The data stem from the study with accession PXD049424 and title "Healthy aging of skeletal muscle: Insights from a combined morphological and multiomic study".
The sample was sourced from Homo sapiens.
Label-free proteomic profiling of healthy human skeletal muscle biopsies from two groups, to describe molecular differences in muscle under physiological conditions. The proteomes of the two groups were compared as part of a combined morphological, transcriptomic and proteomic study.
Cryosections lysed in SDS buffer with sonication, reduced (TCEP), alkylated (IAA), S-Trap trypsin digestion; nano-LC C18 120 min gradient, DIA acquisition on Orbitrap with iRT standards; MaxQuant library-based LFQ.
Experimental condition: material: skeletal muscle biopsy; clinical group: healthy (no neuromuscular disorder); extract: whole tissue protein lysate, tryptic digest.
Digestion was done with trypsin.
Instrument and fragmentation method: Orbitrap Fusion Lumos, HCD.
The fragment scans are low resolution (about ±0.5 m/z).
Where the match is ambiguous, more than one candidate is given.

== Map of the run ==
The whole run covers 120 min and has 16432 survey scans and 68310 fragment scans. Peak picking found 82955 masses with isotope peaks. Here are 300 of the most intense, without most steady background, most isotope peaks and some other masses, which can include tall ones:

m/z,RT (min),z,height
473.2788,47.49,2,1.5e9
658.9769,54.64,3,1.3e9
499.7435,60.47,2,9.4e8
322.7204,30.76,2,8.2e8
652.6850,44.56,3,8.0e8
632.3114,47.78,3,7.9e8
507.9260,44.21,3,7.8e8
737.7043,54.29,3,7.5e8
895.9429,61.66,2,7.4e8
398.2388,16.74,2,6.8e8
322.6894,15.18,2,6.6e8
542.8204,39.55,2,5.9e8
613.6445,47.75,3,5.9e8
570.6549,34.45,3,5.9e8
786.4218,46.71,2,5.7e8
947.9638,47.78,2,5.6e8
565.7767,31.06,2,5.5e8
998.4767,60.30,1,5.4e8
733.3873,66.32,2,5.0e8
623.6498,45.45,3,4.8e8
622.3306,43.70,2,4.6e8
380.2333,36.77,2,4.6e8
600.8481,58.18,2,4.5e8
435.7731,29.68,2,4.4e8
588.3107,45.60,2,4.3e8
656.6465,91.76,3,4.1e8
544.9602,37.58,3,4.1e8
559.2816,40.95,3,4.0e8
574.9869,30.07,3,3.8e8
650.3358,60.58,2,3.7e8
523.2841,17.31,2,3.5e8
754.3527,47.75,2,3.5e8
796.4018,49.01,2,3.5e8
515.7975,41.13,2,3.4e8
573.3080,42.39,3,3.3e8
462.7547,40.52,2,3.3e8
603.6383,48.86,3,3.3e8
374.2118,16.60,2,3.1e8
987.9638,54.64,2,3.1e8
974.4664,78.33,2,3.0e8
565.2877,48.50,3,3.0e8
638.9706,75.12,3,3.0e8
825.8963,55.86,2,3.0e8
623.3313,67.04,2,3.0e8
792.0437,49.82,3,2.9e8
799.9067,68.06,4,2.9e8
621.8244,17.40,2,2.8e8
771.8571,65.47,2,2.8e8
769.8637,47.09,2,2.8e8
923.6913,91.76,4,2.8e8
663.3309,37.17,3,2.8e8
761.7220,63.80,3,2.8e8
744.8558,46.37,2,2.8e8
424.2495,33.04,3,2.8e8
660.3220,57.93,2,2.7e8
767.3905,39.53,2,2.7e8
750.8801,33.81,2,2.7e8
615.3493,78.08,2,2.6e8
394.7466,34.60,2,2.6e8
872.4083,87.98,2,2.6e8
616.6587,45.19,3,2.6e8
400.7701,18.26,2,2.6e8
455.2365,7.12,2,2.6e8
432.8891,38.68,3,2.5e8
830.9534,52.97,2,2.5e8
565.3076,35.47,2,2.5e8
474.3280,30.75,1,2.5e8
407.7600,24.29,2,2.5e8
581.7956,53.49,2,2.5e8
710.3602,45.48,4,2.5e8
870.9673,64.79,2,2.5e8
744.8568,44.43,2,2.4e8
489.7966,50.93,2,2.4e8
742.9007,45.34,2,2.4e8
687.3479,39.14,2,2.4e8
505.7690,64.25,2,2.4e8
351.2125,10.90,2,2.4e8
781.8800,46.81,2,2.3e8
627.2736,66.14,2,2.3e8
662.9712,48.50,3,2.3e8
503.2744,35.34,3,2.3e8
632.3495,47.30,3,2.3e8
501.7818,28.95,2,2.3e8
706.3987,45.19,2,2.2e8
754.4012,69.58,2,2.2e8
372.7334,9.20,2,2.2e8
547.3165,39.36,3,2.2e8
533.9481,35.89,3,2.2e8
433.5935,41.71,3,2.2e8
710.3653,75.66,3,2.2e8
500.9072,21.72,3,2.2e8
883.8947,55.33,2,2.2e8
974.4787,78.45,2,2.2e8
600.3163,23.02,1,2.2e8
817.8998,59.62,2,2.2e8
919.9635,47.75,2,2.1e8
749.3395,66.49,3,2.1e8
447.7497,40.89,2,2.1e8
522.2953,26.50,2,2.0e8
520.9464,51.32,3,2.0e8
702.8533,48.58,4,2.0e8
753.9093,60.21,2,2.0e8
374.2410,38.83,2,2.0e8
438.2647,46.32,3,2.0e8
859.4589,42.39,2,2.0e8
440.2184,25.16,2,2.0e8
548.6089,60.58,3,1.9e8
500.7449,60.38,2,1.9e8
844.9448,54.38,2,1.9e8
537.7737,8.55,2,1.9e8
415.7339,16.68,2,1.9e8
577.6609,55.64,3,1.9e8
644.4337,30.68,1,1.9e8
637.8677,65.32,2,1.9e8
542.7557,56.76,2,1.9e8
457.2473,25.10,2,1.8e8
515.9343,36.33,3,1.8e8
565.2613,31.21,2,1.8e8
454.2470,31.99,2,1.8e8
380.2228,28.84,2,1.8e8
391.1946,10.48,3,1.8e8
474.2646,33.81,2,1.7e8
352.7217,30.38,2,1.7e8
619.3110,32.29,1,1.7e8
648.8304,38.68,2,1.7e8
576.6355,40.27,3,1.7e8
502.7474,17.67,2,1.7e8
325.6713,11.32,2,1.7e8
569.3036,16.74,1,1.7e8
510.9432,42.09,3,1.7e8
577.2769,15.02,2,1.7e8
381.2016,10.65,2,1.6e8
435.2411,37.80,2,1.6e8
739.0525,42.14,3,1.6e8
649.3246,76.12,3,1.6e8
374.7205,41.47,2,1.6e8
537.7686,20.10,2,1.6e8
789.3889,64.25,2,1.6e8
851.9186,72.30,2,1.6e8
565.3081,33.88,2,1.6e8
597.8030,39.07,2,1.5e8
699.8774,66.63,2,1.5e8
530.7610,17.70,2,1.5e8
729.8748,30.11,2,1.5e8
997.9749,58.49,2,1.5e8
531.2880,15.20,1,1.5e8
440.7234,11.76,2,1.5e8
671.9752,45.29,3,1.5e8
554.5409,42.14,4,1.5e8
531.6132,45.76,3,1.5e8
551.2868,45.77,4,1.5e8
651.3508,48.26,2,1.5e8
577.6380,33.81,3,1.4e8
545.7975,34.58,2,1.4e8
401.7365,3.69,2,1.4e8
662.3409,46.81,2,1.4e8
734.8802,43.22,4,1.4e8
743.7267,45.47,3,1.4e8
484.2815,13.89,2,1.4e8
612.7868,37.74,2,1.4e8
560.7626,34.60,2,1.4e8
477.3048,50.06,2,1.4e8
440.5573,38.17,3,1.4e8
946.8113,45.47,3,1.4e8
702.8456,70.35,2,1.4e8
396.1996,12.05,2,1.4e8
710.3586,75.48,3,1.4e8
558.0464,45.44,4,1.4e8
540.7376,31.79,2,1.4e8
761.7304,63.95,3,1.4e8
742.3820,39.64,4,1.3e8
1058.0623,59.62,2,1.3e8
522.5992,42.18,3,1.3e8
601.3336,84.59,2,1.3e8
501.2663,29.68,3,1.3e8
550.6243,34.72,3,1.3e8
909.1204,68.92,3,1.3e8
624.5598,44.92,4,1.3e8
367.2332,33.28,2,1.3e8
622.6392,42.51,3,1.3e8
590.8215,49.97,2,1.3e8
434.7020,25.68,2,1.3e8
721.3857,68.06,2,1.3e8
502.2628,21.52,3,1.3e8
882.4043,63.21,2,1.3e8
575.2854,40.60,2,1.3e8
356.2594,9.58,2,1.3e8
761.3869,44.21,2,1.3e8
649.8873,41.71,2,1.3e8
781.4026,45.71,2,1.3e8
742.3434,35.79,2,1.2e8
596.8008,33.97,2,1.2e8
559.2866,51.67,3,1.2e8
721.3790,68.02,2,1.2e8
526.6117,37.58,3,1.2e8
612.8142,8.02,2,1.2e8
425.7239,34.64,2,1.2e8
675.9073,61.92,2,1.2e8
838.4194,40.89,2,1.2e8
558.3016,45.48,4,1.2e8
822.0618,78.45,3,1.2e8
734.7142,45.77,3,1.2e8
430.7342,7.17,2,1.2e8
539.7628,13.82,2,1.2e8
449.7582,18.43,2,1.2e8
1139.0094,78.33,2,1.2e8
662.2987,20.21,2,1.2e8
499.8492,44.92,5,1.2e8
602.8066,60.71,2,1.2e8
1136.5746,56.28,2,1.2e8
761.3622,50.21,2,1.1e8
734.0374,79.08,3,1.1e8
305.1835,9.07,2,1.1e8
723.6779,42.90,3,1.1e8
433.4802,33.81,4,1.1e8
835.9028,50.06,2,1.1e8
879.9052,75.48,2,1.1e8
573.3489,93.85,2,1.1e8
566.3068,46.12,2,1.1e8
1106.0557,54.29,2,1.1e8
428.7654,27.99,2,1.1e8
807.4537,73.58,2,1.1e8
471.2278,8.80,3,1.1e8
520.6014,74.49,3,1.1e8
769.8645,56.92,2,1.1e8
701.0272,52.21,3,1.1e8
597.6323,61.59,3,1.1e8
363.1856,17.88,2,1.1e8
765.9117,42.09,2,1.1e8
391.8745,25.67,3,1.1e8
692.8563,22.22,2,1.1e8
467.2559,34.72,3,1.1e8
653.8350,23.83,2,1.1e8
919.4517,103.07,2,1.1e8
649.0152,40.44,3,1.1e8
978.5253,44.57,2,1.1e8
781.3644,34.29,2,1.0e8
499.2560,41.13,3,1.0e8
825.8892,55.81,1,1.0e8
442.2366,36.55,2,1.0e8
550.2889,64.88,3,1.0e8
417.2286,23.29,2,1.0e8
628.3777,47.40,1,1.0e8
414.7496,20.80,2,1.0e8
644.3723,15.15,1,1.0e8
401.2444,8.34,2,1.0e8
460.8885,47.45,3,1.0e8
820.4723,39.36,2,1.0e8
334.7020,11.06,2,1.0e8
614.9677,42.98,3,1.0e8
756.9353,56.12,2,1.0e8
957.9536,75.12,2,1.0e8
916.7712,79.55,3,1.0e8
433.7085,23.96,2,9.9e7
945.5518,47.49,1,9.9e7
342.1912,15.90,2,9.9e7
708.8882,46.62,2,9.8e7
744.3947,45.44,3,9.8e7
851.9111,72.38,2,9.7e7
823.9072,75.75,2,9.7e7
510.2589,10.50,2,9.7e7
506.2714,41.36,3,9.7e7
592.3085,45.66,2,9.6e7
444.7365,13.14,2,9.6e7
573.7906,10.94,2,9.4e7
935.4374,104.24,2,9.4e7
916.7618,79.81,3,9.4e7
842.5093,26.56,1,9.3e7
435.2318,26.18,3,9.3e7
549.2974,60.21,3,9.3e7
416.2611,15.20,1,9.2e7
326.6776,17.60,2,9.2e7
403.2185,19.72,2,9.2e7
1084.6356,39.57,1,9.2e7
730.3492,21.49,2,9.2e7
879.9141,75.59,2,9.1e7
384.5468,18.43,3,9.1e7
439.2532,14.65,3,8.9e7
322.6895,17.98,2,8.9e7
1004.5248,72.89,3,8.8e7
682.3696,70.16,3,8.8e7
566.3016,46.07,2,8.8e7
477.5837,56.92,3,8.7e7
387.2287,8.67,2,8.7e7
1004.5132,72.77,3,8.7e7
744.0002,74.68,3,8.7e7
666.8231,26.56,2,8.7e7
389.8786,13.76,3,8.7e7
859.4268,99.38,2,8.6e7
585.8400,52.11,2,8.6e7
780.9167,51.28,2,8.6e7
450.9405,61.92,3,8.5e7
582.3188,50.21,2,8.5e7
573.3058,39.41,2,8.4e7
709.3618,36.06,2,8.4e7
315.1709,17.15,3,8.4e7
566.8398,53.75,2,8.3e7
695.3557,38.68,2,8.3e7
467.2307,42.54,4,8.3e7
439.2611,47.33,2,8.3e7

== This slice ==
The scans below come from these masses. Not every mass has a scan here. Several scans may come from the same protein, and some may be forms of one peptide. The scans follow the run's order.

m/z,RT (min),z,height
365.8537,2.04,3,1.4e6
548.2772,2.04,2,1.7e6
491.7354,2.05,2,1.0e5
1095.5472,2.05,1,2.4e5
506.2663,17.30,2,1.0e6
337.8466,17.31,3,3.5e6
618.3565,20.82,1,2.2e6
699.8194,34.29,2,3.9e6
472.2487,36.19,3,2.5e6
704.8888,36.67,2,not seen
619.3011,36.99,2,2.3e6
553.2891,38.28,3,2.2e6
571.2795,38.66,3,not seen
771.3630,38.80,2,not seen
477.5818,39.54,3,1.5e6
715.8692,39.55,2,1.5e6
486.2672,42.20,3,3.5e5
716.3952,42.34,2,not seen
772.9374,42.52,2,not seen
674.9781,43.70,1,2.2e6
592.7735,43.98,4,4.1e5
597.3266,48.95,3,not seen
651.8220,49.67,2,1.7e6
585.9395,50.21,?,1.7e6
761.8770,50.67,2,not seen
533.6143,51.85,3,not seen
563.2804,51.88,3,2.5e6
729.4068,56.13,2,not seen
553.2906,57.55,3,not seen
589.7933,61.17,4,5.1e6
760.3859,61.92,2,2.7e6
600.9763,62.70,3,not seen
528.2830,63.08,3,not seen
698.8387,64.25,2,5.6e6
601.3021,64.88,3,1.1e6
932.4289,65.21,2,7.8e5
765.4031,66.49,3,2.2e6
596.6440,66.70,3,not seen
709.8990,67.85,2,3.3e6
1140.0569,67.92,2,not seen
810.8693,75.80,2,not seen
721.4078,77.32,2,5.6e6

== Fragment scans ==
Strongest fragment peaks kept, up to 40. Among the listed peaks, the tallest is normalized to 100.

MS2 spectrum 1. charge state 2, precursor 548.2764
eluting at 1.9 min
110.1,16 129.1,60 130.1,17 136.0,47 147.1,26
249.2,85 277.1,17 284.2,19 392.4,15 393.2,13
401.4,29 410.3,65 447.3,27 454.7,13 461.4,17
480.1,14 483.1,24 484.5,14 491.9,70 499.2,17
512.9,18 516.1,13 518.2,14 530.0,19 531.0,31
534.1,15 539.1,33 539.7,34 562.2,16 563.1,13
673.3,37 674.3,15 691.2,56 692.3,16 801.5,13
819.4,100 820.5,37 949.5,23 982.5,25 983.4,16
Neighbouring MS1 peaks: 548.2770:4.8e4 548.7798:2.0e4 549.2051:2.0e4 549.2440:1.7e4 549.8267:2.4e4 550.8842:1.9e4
Annotation:
y1 147.1
y2 284.2
y3 447.3
y4 562.2
y5 691.2
y6 819.4
y6++ 410.3
y7 982.5
y7++ 491.9
b2 277.1
b7 949.5
y1-H2O 129.1
y6-H2O 801.5
y6-H2O++ 401.4
a2 249.2
parent-H2O++ 539.7
Imm-H 110.1
Imm-Y 136.0
y5 iso1 692.3
y6 iso1 820.5
y7 iso1 983.4
Top candidate: LYKEDYHK (prob. 0.99)
Protein: Nebulin (NEB, P20929)

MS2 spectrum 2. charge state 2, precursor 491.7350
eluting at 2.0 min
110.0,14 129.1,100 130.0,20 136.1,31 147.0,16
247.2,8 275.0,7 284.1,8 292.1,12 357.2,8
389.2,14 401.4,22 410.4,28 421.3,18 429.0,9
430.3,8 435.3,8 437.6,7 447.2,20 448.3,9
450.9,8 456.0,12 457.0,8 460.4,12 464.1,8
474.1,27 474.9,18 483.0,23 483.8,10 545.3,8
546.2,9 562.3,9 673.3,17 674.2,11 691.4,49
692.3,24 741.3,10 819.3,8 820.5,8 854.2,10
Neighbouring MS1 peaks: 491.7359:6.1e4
Compared with scan 1, the neutral mass is about 113.08 Da lighter. The two peak together, so the shorter may have broken off the longer in the ion source. Recurring here: scan 1's y1, y2, y3, y4 and y5.
Annotation:
y1 147.0
y2 284.1
y3 447.2
y4 562.3
y5 691.4
b2 292.1
b3 421.3
y1-H2O 129.1
y4-NH3 545.3
y5-H2O 673.3
b2-NH3 275.0
y6 or b6-NH3 819.3
parent-H2O++ 483.0
Imm-H 110.0
y5 iso1 692.3
Top candidate: YKEDYHK (prob. 0.99)
Protein: Nebulin (NEB, P20929) (or a close relative)

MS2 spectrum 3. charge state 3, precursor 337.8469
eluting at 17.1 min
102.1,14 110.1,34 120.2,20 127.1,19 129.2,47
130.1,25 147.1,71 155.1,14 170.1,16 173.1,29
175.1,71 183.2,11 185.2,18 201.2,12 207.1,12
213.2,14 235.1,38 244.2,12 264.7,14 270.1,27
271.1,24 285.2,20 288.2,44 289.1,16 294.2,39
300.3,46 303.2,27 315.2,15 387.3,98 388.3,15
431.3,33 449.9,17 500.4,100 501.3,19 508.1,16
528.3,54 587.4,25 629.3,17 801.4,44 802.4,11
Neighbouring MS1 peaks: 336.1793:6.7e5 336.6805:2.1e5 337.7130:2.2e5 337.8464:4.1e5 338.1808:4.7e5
Annotation:
y1 147.1
y2 294.2
y3 431.3
y4 528.3
y4++ 264.7
y5 629.3
y5++ 315.2
y7 801.4
y8++ 449.9
y8+++ 300.3
y1-H2O 129.2
a2 or b4-H2O++ 183.2
Imm-H 110.1
Imm-F 120.2
y7 iso1 802.4
Top candidate: LPGDTPHFK (prob. 0.99)
Protein: Nebulin (NEB, P20929)

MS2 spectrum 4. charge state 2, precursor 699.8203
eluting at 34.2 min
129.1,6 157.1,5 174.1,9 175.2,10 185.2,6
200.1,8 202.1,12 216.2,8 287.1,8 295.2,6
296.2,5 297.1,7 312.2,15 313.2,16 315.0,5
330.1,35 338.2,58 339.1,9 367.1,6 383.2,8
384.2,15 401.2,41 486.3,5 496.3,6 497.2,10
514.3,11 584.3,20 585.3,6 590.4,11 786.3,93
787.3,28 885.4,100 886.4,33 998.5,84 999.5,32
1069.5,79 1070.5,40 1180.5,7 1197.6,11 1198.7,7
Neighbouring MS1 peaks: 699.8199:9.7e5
Annotation:
y1 175.2
y2 338.2
y4 584.3
y6 786.3
y7 885.4
y8 998.5
y9 1069.5
y10 1197.6
b2 202.1
b3 330.1
b4 401.2
b5 514.3
y1-H2O 157.1
y10-NH3 1180.5
y10-H2O++ 590.4
b2-NH3 185.2
b3-H2O 312.2
b3-NH3 313.2
b4-H2O 383.2
b4-NH3 384.2
b5-H2O 496.3
b5-NH3 497.2
a2 174.1
a5 486.3
y6 iso1 787.3
y7 iso1 886.4
y8 iso1 999.5
y9 iso1 1070.5
y10 iso1 1198.7
Top candidate: NSQALVSDMDYR (prob. 0.99)
Protein: Nebulin (NEB, P20929)

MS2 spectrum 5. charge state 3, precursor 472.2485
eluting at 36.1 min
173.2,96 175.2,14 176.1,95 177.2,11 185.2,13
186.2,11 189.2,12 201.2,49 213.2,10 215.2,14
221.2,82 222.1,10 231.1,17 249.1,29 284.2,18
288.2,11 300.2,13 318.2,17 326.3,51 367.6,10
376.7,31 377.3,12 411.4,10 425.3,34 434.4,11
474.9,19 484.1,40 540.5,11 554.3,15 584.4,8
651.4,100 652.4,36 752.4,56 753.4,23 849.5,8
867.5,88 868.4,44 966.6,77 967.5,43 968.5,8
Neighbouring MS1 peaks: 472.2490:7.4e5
Annotation:
y1 175.2
y2 288.2
y3 425.3
y3++ 213.2
y4 554.3
y5 651.4
y5++ 326.3
y6 752.4
y6++ 376.7
y7 867.5
y7++ 434.4
y8 966.6
y8++ 484.1
y9++ 540.5
b2 249.1
y7-H2O 849.5
y8-H2O++ 474.9
b2-H2O 231.1
b3-H2O 318.2
a2 221.2
y5 iso1 652.4
y6 iso1 753.4
y7 iso1 868.4
y8 iso1 967.5
Top candidate: FTSIVDTPEHLR (prob. 0.99)
Protein: Nebulin (NEB, P20929)

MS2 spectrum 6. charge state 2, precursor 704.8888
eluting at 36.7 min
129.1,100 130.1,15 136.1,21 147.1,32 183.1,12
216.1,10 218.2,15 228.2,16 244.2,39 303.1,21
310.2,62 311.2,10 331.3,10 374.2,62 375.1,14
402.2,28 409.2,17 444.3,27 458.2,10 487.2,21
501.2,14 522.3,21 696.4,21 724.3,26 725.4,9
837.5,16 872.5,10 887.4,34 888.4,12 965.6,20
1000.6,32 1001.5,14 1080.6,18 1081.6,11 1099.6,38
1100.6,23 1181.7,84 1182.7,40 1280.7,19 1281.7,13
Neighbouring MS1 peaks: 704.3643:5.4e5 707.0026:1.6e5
Annotation:
y1 147.1
y2 310.2
y3 409.2
y4 522.3
y6 724.3
y7 837.5
y8 965.6
y9 1080.6
y10 1181.7
y11 1280.7
b2 228.2
b4 444.3
b8 887.4
b9 1000.6
b10 1099.6
y1-H2O 129.1
Imm-Y 136.1
y6 iso1 725.4
b8 iso1 888.4
b9 iso1 1001.5
b10 iso1 1100.6
y10 iso1 1182.7
y11 iso1 1281.7
Top candidate: KVTDQISDIVYK (prob. 0.99)
Protein: Nebulin (NEB, P20929)

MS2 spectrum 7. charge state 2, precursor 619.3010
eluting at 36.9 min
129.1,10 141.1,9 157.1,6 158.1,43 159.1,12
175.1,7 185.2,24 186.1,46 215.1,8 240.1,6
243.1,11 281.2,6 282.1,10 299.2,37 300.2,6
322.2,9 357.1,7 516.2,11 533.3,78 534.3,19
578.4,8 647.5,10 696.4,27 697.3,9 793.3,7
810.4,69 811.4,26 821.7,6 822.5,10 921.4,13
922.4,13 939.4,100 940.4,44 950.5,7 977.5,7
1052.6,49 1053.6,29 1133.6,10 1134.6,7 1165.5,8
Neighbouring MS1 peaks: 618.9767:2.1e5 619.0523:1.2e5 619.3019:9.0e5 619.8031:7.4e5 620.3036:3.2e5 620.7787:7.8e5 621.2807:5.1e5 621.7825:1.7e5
Annotation:
y1 175.1
y2 322.2
y4 533.3
y5 696.4
y6 810.4
y7 939.4
y8 1052.6
b2 186.1
b3 299.2
y1-H2O 157.1
y4-NH3 516.2
y6-NH3 793.3
y7-H2O 921.4
b3-H2O 281.2
b3-NH3 282.1
a2 158.1
y4 iso1 534.3
y5 iso1 697.3
y6 iso1 811.4
y7 iso1 940.4
y8 iso1 1053.6
Top candidate: NALENYPNFR (prob. 0.99)
Protein: Nebulin (NEB, P20929)

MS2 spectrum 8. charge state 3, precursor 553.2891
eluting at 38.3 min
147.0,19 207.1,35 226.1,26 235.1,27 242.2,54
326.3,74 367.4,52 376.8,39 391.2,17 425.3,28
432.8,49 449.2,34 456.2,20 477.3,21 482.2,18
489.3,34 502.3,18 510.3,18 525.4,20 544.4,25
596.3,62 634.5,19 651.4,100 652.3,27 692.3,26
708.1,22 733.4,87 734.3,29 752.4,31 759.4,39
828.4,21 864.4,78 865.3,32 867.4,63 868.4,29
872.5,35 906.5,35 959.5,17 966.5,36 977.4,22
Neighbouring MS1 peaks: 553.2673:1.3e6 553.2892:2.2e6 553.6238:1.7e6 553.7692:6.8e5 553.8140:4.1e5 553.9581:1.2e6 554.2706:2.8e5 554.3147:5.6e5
Relative to scan 5, this peptide measures about 243.12 Da heavier. The peaks in common include that scan's y3, y5, y5++, y6, y6++, y7 and y8.
Annotation:
y3 425.3
y5 651.4
y5++ 326.3
y6 752.4
y6++ 376.8
y7 867.4
y8 966.5
y11++ 634.5
y12++ 708.1
b3 391.2
b6 692.3
b8 906.5
b2-H2O 226.1
b13-H2O++ 733.4
y5 iso1 652.3
y7 iso1 868.4
Top candidate: DKFTSIVDTPEHLR (prob. 0.99)
Protein: Nebulin (NEB, P20929)

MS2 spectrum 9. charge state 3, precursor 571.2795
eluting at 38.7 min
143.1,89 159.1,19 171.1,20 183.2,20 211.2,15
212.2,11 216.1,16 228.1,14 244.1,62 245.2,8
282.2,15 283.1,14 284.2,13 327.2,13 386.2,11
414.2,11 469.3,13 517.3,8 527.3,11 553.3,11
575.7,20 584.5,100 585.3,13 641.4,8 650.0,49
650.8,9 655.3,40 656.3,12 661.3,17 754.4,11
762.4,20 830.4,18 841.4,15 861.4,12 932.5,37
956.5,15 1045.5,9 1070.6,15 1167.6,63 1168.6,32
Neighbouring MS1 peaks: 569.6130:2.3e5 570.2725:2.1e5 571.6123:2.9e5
Annotation:
y4 469.3
y6 655.3
y7 754.4
y8 841.4
y9 956.5
y10 1070.6
y11 1167.6
y11++ 584.5
y12++ 650.0
b2 171.1
b3 228.1
b4 414.2
y14-H2O++ 762.4
a2 143.1
a4 386.2
a5 517.3
Imm-W 159.1
y6 iso1 656.3
y11 iso1 1168.6
Top candidate: GIGWMPNDSVSVNHAK (prob. 0.99)
Protein: Nebulin (NEB, P20929)

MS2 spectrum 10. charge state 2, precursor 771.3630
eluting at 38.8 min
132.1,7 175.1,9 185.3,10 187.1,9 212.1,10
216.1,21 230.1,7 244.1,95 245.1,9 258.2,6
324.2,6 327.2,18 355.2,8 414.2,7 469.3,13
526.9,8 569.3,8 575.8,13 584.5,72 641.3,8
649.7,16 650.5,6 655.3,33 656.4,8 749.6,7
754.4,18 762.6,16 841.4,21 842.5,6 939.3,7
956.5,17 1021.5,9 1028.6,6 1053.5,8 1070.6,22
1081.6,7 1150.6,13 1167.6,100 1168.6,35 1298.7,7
Relative to scan 9, the neutral mass is about 170.11 Da lighter. The peaks in common include that scan's y6, y7, y8, y9, y10, y11, y11++ and y12++. Moved by the same mass: that scan's b4 to 244.1 (b2 here).
Annotation:
y3 355.2
y4 469.3
y6 655.3
y7 754.4
y8 841.4
y9 956.5
y10 1070.6
y11 1167.6
y11++ 584.5
y12 1298.7
y12++ 649.7
b2 244.1
y10-NH3 1053.5
y10-H2O++ 526.9
y11-NH3 1150.6
b5-NH3 569.3
a2 216.1
parent-H2O++ 762.6
y6 iso1 656.4
y8 iso1 842.5
y11 iso1 1168.6
Top candidate: GWMPNDSVSVNHAK (prob. 0.99)
Protein: Nebulin (NEB, P20929)

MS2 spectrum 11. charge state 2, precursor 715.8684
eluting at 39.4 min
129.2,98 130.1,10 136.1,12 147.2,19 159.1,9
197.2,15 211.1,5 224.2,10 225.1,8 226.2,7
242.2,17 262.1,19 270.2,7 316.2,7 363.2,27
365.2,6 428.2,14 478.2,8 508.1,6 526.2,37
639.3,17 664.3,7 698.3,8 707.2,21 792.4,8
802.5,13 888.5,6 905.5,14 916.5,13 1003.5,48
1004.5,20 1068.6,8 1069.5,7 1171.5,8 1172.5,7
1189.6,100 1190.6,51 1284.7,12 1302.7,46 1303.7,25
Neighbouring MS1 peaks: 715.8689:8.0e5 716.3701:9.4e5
Annotation:
y1 147.2
y2 262.1
y3 363.2
y4 526.2
y5 639.3
y6 802.5
y7 916.5
y8 1003.5
y9 1189.6
y10 1302.7
b2 242.2
b3 428.2
b6 792.4
b7 905.5
b8 1068.6
b10 1284.7
y1-H2O 129.2
y4-H2O 508.1
y9-H2O 1171.5
b2-H2O 224.2
b7-NH3 888.5
parent-H2O++ 707.2
Imm-Y 136.1
Imm-W 159.1
y8 iso1 1004.5
y9-H2O iso1 1172.5
y9 iso1 1190.6
y10 iso1 1303.7
Top candidate: KLWSNYLYTDK (prob. 0.99)
Protein: Nebulin (NEB, P20929)

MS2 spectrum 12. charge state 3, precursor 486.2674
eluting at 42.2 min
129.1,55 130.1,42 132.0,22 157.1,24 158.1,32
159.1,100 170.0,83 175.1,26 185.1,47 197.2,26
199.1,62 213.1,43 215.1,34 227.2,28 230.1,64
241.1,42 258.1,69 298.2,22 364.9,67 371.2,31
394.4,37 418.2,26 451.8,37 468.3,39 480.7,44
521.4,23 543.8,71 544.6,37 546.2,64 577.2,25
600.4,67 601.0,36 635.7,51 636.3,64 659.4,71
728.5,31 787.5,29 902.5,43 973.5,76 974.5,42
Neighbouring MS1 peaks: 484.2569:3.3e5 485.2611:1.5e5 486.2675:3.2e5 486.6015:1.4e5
Annotation:
y1 175.1
y3 418.2
y4 546.2
y5 659.4
y6 787.5
y6++ 394.4
y7 902.5
y7++ 451.8
y8 973.5
y9++ 543.8
y10++ 600.4
y11++ 636.3
b2 258.1
b3 371.2
b10++ 577.2
y1-H2O 157.1
a2 230.1
Imm-W 159.1
y8 iso1 974.5
Top candidate: WALIADKLQNER (prob. 0.99)
Protein: Nebulin (NEB, P20929)

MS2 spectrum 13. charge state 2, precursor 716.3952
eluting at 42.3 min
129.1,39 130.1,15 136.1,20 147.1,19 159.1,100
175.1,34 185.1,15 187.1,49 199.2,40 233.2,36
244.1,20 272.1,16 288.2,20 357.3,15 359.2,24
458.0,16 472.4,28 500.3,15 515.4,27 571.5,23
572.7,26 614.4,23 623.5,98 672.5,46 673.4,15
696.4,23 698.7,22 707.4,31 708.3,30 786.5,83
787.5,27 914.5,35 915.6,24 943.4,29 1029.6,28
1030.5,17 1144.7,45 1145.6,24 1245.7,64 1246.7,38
Annotation:
y1 175.1
y3 359.2
y4 472.4
y5 571.5
y6 672.5
y7 786.5
y8 914.5
y8++ 458.0
y9 1029.6
y9++ 515.4
y10 1144.7
y11 1245.7
y11++ 623.5
b2 187.1
y11-H2O++ 614.4
b5-H2O 500.3
b9-NH3 943.4
a2 159.1
b3 or y2 288.2
y10++ or b11++ 572.7
parent-H2O++ 707.4
y6 iso1 673.4
y7 iso1 787.5
y8 iso1 915.6
y9 iso1 1030.5
y10 iso1 1145.6
y11 iso1 1246.7
Top candidate: SVTDDKNTVLALR (prob. 0.99)
Protein: Nebulin (NEB, P20929)

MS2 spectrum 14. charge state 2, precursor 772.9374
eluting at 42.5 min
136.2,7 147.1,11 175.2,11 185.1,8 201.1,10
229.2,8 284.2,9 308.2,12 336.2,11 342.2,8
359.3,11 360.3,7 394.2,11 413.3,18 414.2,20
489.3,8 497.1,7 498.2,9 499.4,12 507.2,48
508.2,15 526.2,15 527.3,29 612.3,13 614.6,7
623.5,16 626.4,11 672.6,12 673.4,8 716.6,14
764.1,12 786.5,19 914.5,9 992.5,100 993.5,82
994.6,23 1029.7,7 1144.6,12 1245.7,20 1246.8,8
Compared with scan 13, this peptide measures about 113.08 Da heavier. Recurring here: scan 13's y3, y6, y7, y8, y9, y10, y11 and y11++.
Annotation:
y1 175.2
y3 359.3
y6 672.6
y7 786.5
y8 914.5
y9 1029.7
y10 1144.6
y11 1245.7
y11++ 623.5
y13++ 716.6
b2 201.1
y3-NH3 342.2
y11-H2O++ 614.6
b5-H2O 498.2
parent-H2O++ 764.1
y11 iso1 1246.8
Top candidate: LSVTDDKNTVLALR (prob. 0.99)
Protein: Nebulin (NEB, P20929)

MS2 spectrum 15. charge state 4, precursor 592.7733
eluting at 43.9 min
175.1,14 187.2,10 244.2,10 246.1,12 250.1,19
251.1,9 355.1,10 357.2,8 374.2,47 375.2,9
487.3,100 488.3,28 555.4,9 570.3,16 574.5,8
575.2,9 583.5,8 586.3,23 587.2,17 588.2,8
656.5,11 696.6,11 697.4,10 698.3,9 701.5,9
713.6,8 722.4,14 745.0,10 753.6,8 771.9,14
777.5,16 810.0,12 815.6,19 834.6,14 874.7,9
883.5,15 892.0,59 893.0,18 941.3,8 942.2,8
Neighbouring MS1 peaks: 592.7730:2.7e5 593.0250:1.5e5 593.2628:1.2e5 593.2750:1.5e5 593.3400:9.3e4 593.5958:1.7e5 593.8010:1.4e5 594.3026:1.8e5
Annotation:
y1 175.1
y2 246.1
y3 374.2
y4 487.3
y4++ 244.2
y5 586.3
y6 701.5
y7 815.6
b11++ 713.6
b12++ 777.5
b13++ 834.6
b14++ 892.0
b15++ 941.3
y3-NH3 357.2
a2 250.1
y3 iso1 375.2
y4 iso1 488.3
Top candidate: NYLHQWMCHPDQNDVIQAR (prob. 0.90)
Protein: Nebulin (NEB, P20929)

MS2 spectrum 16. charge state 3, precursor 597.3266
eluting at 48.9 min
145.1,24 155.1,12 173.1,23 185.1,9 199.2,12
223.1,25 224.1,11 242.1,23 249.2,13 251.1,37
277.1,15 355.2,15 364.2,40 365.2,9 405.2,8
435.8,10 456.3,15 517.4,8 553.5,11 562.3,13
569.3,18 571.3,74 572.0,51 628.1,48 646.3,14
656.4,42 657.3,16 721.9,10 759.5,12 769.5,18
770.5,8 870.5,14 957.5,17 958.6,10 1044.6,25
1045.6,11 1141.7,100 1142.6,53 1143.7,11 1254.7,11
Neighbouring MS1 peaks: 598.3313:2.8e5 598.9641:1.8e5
Annotation:
y3 355.2
y4 456.3
y5 569.3
y6 656.4
y7 769.5
y8 870.5
y8++ 435.8
y9 957.5
y10 1044.6
y11 1141.7
y11++ 571.3
y12 1254.7
y12++ 628.1
b2 173.1
y11-H2O++ 562.3
b2-H2O 155.1
b3-H2O 242.1
b4-H2O 405.2
a2 145.1
y6 iso1 657.3
y7 iso1 770.5
y9 iso1 958.6
y10 iso1 1045.6
y11 iso1 1142.6
Top candidate: ATSYILPSSTLSLTHAK (prob. 0.99)
Protein: Nebulin (NEB, P20929)

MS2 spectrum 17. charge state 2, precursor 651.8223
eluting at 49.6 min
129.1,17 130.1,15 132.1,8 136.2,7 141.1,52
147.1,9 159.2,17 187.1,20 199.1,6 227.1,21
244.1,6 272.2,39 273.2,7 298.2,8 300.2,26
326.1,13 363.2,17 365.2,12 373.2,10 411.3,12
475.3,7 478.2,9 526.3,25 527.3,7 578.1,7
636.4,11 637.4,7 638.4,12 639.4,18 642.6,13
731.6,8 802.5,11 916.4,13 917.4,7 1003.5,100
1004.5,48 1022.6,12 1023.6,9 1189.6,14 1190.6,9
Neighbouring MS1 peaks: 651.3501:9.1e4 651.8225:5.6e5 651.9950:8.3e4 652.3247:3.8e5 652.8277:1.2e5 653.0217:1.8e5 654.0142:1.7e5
Relative to scan 11, this peptide measures about 128.09 Da lighter. The peaks in common include scan 11's y1, y3, y4, y5, y6, y7, y8 and y9. Moved by the same mass: that scan's b3 to 300.2 (b2 here).
Annotation:
y1 147.1
y3 363.2
y4 526.3
y5 639.4
y6 802.5
y7 916.4
y8 1003.5
y9 1189.6
b2 300.2
y1-H2O 129.1
y2-H2O 244.1
a2 272.2
a5 636.4
parent-H2O++ 642.6
Imm-Y 136.2
Imm-W 159.2
y4 iso1 527.3
y7 iso1 917.4
y8 iso1 1004.5
y9 iso1 1190.6
Top candidate: LWSNYLYTDK (prob. 0.99)
Protein: Nebulin (NEB, P20929)

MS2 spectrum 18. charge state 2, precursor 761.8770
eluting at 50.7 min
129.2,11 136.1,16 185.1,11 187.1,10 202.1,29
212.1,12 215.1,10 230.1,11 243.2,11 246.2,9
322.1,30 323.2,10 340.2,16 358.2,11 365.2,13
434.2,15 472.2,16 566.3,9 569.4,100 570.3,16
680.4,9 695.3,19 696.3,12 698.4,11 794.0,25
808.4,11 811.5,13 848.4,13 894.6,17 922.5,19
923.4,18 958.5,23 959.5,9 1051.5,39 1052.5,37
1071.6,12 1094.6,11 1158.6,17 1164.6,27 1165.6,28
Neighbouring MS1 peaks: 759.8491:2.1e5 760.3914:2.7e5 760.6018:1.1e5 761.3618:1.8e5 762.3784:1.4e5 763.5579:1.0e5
Annotation:
y2 246.2
y4 472.2
y5 569.4
y6 698.4
y7 811.5
y8 958.5
y9 1071.6
y10 1158.6
b2 202.1
b3 365.2
b9 1051.5
y3-NH3 358.2
y6-H2O 680.4
b2-NH3 185.1
b4-H2O 434.2
b6-NH3 695.3
b7-NH3 808.4
Imm-Y 136.1
y5 iso1 570.3
y8 iso1 959.5
Top candidate: SNYSIM[Oxidation]LEPPEVK (prob. 0.99)
Protein: Nebulin (NEB, P20929)

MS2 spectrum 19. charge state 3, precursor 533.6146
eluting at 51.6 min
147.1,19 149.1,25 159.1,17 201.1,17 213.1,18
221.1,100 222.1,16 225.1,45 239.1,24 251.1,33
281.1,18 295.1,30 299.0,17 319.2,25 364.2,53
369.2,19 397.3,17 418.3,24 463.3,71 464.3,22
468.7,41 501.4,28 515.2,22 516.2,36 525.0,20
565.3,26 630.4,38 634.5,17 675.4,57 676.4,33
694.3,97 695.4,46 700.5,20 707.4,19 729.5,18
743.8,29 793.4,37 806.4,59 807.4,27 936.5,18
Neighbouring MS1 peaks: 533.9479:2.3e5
Annotation:
y1 147.1
y3 319.2
y4 418.3
y5 565.3
y6 694.3
y7 793.4
y7++ 397.3
y13++ 743.8
b2 251.1
b3 364.2
b4 463.3
b6 675.4
b7 806.4
y2-NH3 201.1
b4 iso1 464.3
b6 iso1 676.4
y6 iso1 695.4
b7 iso1 807.4
Top candidate: IHIVPDMVEM[Oxidation]VTAK (prob. 0.99)
Protein: Nebulin (NEB, P20929)

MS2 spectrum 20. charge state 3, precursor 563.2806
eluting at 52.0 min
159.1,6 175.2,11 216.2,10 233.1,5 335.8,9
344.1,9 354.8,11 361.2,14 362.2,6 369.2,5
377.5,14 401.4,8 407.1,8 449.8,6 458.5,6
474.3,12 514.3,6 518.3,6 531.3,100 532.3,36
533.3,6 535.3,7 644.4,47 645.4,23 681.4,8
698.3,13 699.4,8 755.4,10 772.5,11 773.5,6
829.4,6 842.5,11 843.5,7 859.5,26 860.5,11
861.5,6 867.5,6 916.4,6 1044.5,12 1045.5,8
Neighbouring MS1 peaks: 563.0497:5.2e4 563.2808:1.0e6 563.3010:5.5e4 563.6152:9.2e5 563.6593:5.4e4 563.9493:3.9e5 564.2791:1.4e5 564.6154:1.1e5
Annotation:
y1 175.2
y2 361.2
y3 474.3
y4 531.3
y5 644.4
y6 772.5
y7 859.5
b4 535.3
b5 698.3
b6 829.4
b7 916.4
b8 1044.5
y2-NH3 344.1
y7-NH3 842.5
b4-NH3 518.3
b5-NH3 681.4
b7-H2O++ 449.8
Imm-W 159.1
y4 iso1 532.3
y5 iso1 645.4
y6 iso1 773.5
y7-NH3 iso1 843.5
y7 iso1 860.5
b8 iso1 1045.5
Top candidate: YKENYMSQLGIWR (prob. 0.99)
Protein: Nebulin (NEB, P20929)

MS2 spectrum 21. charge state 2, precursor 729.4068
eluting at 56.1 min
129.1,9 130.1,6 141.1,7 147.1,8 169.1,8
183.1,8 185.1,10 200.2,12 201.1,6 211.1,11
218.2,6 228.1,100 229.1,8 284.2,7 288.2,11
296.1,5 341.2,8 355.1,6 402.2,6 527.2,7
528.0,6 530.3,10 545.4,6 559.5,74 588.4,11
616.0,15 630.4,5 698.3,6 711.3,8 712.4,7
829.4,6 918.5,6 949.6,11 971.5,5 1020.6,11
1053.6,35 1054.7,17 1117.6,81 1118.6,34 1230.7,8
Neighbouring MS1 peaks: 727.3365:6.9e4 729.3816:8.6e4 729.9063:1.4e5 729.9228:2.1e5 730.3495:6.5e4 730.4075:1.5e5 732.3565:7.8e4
Annotation:
y1 147.1
y2 218.2
y4 402.2
y6 588.4
y9 949.6
y10 1020.6
y11 1117.6
y11++ 559.5
y12 1230.7
y12++ 616.0
b2 228.1
b3 341.2
y1-H2O 129.1
b2-NH3 211.1
a2 or y2-H2O 200.2
y11 iso1 1118.6
Top candidate: INIPADM[Oxidation]VSVLAAK (prob. 0.99)
Protein: Nebulin (NEB, P20929)

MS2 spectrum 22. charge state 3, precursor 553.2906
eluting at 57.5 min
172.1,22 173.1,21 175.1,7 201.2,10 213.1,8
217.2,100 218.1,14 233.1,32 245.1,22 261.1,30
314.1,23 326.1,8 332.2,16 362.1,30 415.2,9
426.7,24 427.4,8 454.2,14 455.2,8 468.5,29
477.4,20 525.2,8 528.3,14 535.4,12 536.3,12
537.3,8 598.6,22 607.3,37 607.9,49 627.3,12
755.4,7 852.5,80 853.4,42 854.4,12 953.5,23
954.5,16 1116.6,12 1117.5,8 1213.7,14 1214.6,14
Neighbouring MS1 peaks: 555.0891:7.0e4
Annotation:
y1 175.1
y3 415.2
y4 528.3
y5 627.3
y6 755.4
y7 852.5
y7++ 426.7
y8 953.5
y8++ 477.4
y9 1116.6
y10 1213.7
y10++ 607.3
b2 245.1
b3 332.2
y2-NH3 261.1
a2 217.2
b3-H2O or y5++ 314.1
y7 iso1 853.4
y8 iso1 954.5
y9 iso1 1117.5
y10 iso1 1214.6
Top candidate: MISLPYTPQVIHCR (prob. 0.90)
Protein: Nebulin (NEB, P20929)

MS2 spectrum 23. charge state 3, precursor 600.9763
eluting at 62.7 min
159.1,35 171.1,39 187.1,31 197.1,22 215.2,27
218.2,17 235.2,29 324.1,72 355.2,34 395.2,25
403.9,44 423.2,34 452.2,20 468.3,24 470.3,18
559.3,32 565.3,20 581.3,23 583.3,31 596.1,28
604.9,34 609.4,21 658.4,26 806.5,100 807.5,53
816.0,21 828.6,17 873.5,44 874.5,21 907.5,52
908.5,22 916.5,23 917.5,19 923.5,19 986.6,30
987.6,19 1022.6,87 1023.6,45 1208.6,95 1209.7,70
Annotation:
y2 218.2
y3 355.2
y4 468.3
y5 581.3
y7 806.5
y8 907.5
y9 1022.6
y10 1208.6
y10++ 604.9
y14++ 816.0
b2 171.1
b12-H2O++ 658.4
a6 565.3
y10+++ or y7++ 403.9
Imm-W 159.1
y7 iso1 807.5
y8 iso1 908.5
y9 iso1 1023.6
y10 iso1 1209.7
Top candidate: GIGCYVWDTPQILHAK (prob. 0.90)
Protein: Nebulin (NEB, P20929)

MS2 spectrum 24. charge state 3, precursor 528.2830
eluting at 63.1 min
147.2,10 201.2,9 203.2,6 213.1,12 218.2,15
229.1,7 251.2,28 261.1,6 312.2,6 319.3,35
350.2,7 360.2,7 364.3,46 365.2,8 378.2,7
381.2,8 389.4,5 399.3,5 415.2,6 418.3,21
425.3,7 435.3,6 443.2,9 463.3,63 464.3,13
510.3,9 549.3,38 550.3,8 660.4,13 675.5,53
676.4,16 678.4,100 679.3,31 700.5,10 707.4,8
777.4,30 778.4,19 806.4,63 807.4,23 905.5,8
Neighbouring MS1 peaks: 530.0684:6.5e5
Compared with scan 19, the neutral mass is about 15.99 Da lighter. Shared peaks include that scan's b2, b3, b4, b6, b7, y1, y3 and y4. Moved by the same mass, divided by the ion's charge: scan 19's y5 to 549.3, y6 to 678.4, y7 to 777.4, y7++ to 389.4.
Annotation:
y1 147.2
y2 218.2
y3 319.3
y4 418.3
y5 549.3
y6 678.4
y7 777.4
y7++ 389.4
b2 251.2
b3 364.3
b4 463.3
b6 675.5
b7 806.4
b8 905.5
y2-NH3 201.2
y6-H2O 660.4
a4 435.3
b3 iso1 365.2
b4 iso1 464.3
y5 iso1 550.3
b6 iso1 676.4
y6 iso1 679.3
y7 iso1 778.4
b7 iso1 807.4
Top candidate: IHIVPDMVEMVTAK (prob. 0.99)
Protein: Nebulin (NEB, P20929)

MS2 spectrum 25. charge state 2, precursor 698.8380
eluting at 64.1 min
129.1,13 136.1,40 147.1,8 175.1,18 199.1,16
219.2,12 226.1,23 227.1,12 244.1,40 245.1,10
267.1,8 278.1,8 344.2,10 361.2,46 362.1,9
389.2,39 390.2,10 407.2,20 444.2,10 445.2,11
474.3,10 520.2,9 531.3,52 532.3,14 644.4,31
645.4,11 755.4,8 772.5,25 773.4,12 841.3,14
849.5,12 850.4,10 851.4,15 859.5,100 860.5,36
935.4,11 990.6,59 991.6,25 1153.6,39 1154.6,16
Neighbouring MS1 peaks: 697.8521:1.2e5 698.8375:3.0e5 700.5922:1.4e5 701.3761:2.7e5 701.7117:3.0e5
Compared with scan 20, this peptide measures about 291.16 Da lighter. Recurring here: scan 20's y1, y2, y3, y4, y5, y6 and y7. Shifted by that mass: that scan's b4 to 244.1 (b2 here), b5 to 407.2 (b3 here).
Annotation:
y1 175.1
y2 361.2
y3 474.3
y4 531.3
y5 644.4
y6 772.5
y7 859.5
y8 990.6
y9 1153.6
b2 244.1
b3 407.2
y2-NH3 344.2
y6-NH3 755.4
b2-H2O 226.1
b3-H2O 389.2
b4-H2O 520.2
Imm-Y 136.1
y2 iso1 362.1
y4 iso1 532.3
y5 iso1 645.4
y6 iso1 773.4
y7 iso1 860.5
y8 iso1 991.6
y9 iso1 1154.6
Top candidate: ENYMSQLGIWR (prob. 0.99)
Protein: Nebulin (NEB, P20929)

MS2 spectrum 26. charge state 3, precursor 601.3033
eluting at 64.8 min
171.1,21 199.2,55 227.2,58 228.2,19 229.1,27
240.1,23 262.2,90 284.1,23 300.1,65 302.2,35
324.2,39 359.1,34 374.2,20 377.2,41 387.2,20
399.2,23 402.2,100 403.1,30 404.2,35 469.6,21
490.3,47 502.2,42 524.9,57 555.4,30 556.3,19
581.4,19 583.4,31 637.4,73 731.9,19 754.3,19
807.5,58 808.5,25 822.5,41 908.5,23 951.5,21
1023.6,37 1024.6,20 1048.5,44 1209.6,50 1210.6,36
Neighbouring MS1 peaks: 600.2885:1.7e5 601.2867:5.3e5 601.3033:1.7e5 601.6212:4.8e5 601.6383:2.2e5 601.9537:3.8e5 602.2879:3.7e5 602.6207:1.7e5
Annotation:
y5 581.4
y7 807.5
y8 908.5
y9 1023.6
y10 1209.6
b2 171.1
y10+++ or y7++ 404.2
y7 iso1 808.5
y9 iso1 1024.6
y10 iso1 1210.6
Top candidate: GIGCYVWDTPEILHAK (prob. 0.90)
Protein: Nebulin (NEB, P20929)

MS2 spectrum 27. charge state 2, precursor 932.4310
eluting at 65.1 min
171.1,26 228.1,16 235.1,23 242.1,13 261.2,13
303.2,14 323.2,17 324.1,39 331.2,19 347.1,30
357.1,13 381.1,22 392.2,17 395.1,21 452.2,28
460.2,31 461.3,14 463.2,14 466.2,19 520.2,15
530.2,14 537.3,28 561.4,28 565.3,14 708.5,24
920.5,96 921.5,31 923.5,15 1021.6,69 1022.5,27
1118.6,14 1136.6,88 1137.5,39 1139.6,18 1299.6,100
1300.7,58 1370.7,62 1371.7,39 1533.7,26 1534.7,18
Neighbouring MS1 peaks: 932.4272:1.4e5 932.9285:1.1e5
Annotation:
y3 347.1
y4 460.2
y5 561.4
y6 708.5
y8 920.5
y9 1021.6
y10 1136.6
y11 1299.6
y12 1370.7
y13 1533.7
b2 171.1
b3 228.1
b4 331.2
b6 565.3
y10-H2O 1118.6
a4 303.2
a5 466.2
a6 537.3
parent-H2O++ 923.5
y8 iso1 921.5
y9 iso1 1022.5
y10 iso1 1137.5
y11 iso1 1300.7
y12 iso1 1371.7
y13 iso1 1534.7
Top candidate: GIGCYAYDTPDFTLAEK (prob. 0.90)
Protein: Nebulin (NEB, P20929)

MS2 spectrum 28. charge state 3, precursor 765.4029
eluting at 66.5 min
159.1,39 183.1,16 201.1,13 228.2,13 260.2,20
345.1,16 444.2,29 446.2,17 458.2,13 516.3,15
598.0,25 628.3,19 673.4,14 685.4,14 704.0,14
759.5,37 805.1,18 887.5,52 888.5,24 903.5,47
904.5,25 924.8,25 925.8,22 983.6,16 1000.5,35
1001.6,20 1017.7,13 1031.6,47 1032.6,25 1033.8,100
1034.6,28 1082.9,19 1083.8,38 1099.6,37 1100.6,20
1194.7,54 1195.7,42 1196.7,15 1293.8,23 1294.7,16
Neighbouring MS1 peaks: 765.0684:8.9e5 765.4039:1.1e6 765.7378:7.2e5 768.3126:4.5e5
Annotation:
y2 260.2
y3 446.2
y5 673.4
y7 903.5
y8 1031.6
y8++ 516.3
y9 1194.7
y9++ 598.0
y10 1293.8
y11++ 704.0
y13++ 805.1
y17++ 1033.8
b2 228.2
b6 685.4
b8 887.5
b9 1000.5
b10 1099.6
b16++ 924.8
b17++ 1017.7
b4 or b8++ 444.2
Imm-W 159.1
b8 iso1 888.5
y7 iso1 904.5
b9 iso1 1001.6
y8 iso1 1032.6
b10 iso1 1100.6
y9 iso1 1195.7
y10 iso1 1294.7
Top candidate: KVTDQISDIVYKDDLNWLK via the M+1 peak (prob. 0.50); else KVTDQ[Deamidated]ISDIVYKDDLNWLK (prob. 0.25)
The extra dalton could be deamidation or an isotope peak.
Protein: Nebulin (NEB, P20929), if the peptide is right

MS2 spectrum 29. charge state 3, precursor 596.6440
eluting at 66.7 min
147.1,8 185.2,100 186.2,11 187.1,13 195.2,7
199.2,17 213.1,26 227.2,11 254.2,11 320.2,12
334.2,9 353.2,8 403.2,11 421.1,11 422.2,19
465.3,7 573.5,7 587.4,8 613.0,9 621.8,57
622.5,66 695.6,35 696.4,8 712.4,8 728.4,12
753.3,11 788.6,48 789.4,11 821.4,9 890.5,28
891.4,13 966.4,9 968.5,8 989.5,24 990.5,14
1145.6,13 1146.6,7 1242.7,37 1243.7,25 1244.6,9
Annotation:
y1 147.1
y3 422.2
y6 753.3
y7 890.5
y8 989.5
y10 1145.6
y10++ 573.5
y11 1242.7
y11++ 621.8
y12++ 695.6
y14++ 788.6
b2 213.1
b15++ 821.4
y11-H2O++ 613.0
b2-H2O 195.2
a2 185.2
y7 iso1 891.4
y8 iso1 990.5
y10 iso1 1146.6
y11 iso1 1243.7
Top candidate: VIGEFPGVVHCLDFQK (prob. 0.90)
Protein: Nebulin (NEB, P20929)

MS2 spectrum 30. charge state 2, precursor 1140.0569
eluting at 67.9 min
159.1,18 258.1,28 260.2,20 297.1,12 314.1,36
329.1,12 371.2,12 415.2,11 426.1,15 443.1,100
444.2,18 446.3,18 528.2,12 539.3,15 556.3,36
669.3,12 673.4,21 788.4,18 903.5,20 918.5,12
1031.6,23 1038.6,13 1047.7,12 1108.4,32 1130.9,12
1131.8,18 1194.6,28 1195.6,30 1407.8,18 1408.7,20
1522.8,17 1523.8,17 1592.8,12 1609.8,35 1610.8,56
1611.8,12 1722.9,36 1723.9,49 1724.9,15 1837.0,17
Annotation:
y2 260.2
y3 446.3
y5 673.4
y6 788.4
y7 903.5
y8 1031.6
y9 1194.6
y11 1408.7
y12 1523.8
y13 1610.8
y14 1723.9
y15 1837.0
y17++ 1047.7
b3 314.1
b4 443.1
b5 556.3
b6 669.3
y13-H2O 1592.8
y17-H2O++ 1038.6
b3-NH3 297.1
b4-NH3 426.1
b5-NH3 539.3
a4 415.2
a5 528.2
parent-H2O++ 1130.9
Imm-W 159.1
b4 iso1 444.2
y13 iso1 1611.8
y14 iso1 1724.9
Top candidate: NAQEILSDN[Deamidated]VYKDDLNWLK (prob. 0.70); else NAQEILSDNVYKDDLNWLK via the M+1 peak (prob. 0.05)
Protein: Nebulin (NEB, P20929), if the peptide is right

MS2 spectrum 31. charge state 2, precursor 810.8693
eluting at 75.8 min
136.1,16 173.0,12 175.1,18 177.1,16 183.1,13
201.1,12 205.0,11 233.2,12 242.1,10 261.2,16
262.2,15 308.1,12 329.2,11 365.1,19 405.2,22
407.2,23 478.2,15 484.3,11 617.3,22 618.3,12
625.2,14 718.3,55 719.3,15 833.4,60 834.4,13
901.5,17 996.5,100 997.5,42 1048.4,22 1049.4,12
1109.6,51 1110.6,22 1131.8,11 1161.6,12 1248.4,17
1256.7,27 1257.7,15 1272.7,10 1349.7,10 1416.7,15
Annotation:
y1 175.1
y3 405.2
y5 617.3
y6 718.3
y7 833.4
y8 996.5
y9 1109.6
y10 1256.7
y12 1416.7
b2 205.0
b3 262.2
b4 365.1
b6 625.2
a2 177.1
a5 484.3
Imm-Y 136.1
y5 iso1 618.3
y6 iso1 719.3
y7 iso1 834.4
y8 iso1 997.5
y9 iso1 1110.6
y10 iso1 1257.7
Top candidate: GFGCFLYDTPDMVR (prob. 0.90)
Protein: Nebulin (NEB, P20929)

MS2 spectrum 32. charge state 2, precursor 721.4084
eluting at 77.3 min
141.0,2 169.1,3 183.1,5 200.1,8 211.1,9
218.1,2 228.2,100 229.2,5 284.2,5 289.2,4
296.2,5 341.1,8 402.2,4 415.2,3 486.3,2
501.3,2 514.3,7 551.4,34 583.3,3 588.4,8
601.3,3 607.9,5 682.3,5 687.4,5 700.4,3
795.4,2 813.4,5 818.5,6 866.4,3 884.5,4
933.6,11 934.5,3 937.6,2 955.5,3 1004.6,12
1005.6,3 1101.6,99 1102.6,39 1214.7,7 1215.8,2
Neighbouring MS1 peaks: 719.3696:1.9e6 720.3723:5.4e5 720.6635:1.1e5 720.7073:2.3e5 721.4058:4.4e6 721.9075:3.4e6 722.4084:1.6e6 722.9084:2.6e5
Compared with scan 21, the neutral mass is about 16.00 Da lighter. The peaks in common include that scan's b2, b3, y2, y4 and y6. Moved by the same mass, divided by the ion's charge: scan 21's y9 to 933.6, y10 to 1004.6, y11 to 1101.6, y11++ to 551.4, y12 to 1214.7.
Annotation:
y2 218.1
y3 289.2
y4 402.2
y5 501.3
y6 588.4
y7 687.4
y8 818.5
y9 933.6
y10 1004.6
y11 1101.6
y11++ 551.4
y12 1214.7
y12++ 607.9
b2 228.2
b3 341.1
b2-NH3 211.1
a2 or y2-H2O 200.1
y9 iso1 934.5
y10 iso1 1005.6
y11 iso1 1102.6
y12 iso1 1215.8
Top candidate: INIPADMVSVLAAK (prob. 0.99)
Protein: Nebulin (NEB, P20929)

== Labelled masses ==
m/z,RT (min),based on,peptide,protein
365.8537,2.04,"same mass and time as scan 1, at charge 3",LYKEDYHK,NEB
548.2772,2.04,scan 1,LYKEDYHK,NEB
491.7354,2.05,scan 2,YKEDYHK,NEB (or a close relative)
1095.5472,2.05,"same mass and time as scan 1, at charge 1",LYKEDYHK,NEB
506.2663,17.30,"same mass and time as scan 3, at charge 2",LPGDTPHFK,NEB
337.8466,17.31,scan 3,LPGDTPHFK,NEB
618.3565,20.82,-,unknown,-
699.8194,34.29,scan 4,NSQALVSDMDYR,NEB
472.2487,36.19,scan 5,FTSIVDTPEHLR,NEB
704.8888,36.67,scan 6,KVTDQISDIVYK,NEB
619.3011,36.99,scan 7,NALENYPNFR,NEB
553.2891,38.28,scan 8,DKFTSIVDTPEHLR,NEB
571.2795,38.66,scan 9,GIGWMPNDSVSVNHAK,NEB
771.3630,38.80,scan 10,GWMPNDSVSVNHAK,NEB
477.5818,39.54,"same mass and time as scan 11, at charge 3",KLWSNYLYTDK,NEB
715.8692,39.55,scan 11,KLWSNYLYTDK,NEB
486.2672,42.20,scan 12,WALIADKLQNER,NEB
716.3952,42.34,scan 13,SVTDDKNTVLALR,NEB
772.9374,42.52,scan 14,LSVTDDKNTVLALR,NEB
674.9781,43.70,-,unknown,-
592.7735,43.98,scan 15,NYLHQWMCHPDQNDVIQAR,NEB
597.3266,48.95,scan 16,ATSYILPSSTLSLTHAK,NEB
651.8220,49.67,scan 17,LWSNYLYTDK,NEB
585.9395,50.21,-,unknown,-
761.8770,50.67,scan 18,SNYSIM[Oxidation]LEPPEVK,NEB
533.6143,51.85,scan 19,IHIVPDMVEM[Oxidation]VTAK,NEB
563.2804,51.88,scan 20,YKENYMSQLGIWR,NEB
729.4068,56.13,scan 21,INIPADM[Oxidation]VSVLAAK,NEB
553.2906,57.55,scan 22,MISLPYTPQVIHCR,NEB
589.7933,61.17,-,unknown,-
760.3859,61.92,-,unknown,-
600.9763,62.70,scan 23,GIGCYVWDTPQILHAK,NEB
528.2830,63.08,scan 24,IHIVPDMVEMVTAK,NEB
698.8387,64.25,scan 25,ENYMSQLGIWR,NEB
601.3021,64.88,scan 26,GIGCYVWDTPEILHAK,NEB
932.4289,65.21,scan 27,GIGCYAYDTPDFTLAEK,NEB
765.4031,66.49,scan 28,KVTDQISDIVYKDDLNWLK via the M+1 peak (uncertain),"NEB, if the peptide is right"
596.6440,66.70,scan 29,VIGEFPGVVHCLDFQK,NEB
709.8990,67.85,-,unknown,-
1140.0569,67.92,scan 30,NAQEILSDN[Deamidated]VYKDDLNWLK (uncertain),"NEB, if the peptide is right"
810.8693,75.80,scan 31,GFGCFLYDTPDMVR,NEB
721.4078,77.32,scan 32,INIPADMVSVLAAK,NEB

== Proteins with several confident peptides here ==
- Scans 1, 2, 3, 4, 5, 6, 7, 8, 9, 10, 11, 12, 13, 14, 15, 16, 17, 18, 19, 20, 21, 22, 23, 24, 25, 26, 27, 29, 31 and 32: 28 peptides of Nebulin (NEB, P20929). These scans cover residues 5734-5745, 5772-5783, 5822-5837, 5988-5995, 6000-6013, 6026-6044, 6093-6102, 6212-6227, 6309-6324, 6414-6430, 6490-6503, 6535-6546, 6554-6569, 6664-6672, 6768-6781, 6801-6814, 6820-6830, 7002-7014, 7046-7062, 7151-7164, 7295-7308 and 7401-7413 of its 8525 residues. 1 of the peptides could also come from a close relative. Scans 28 and 30 may belong here too.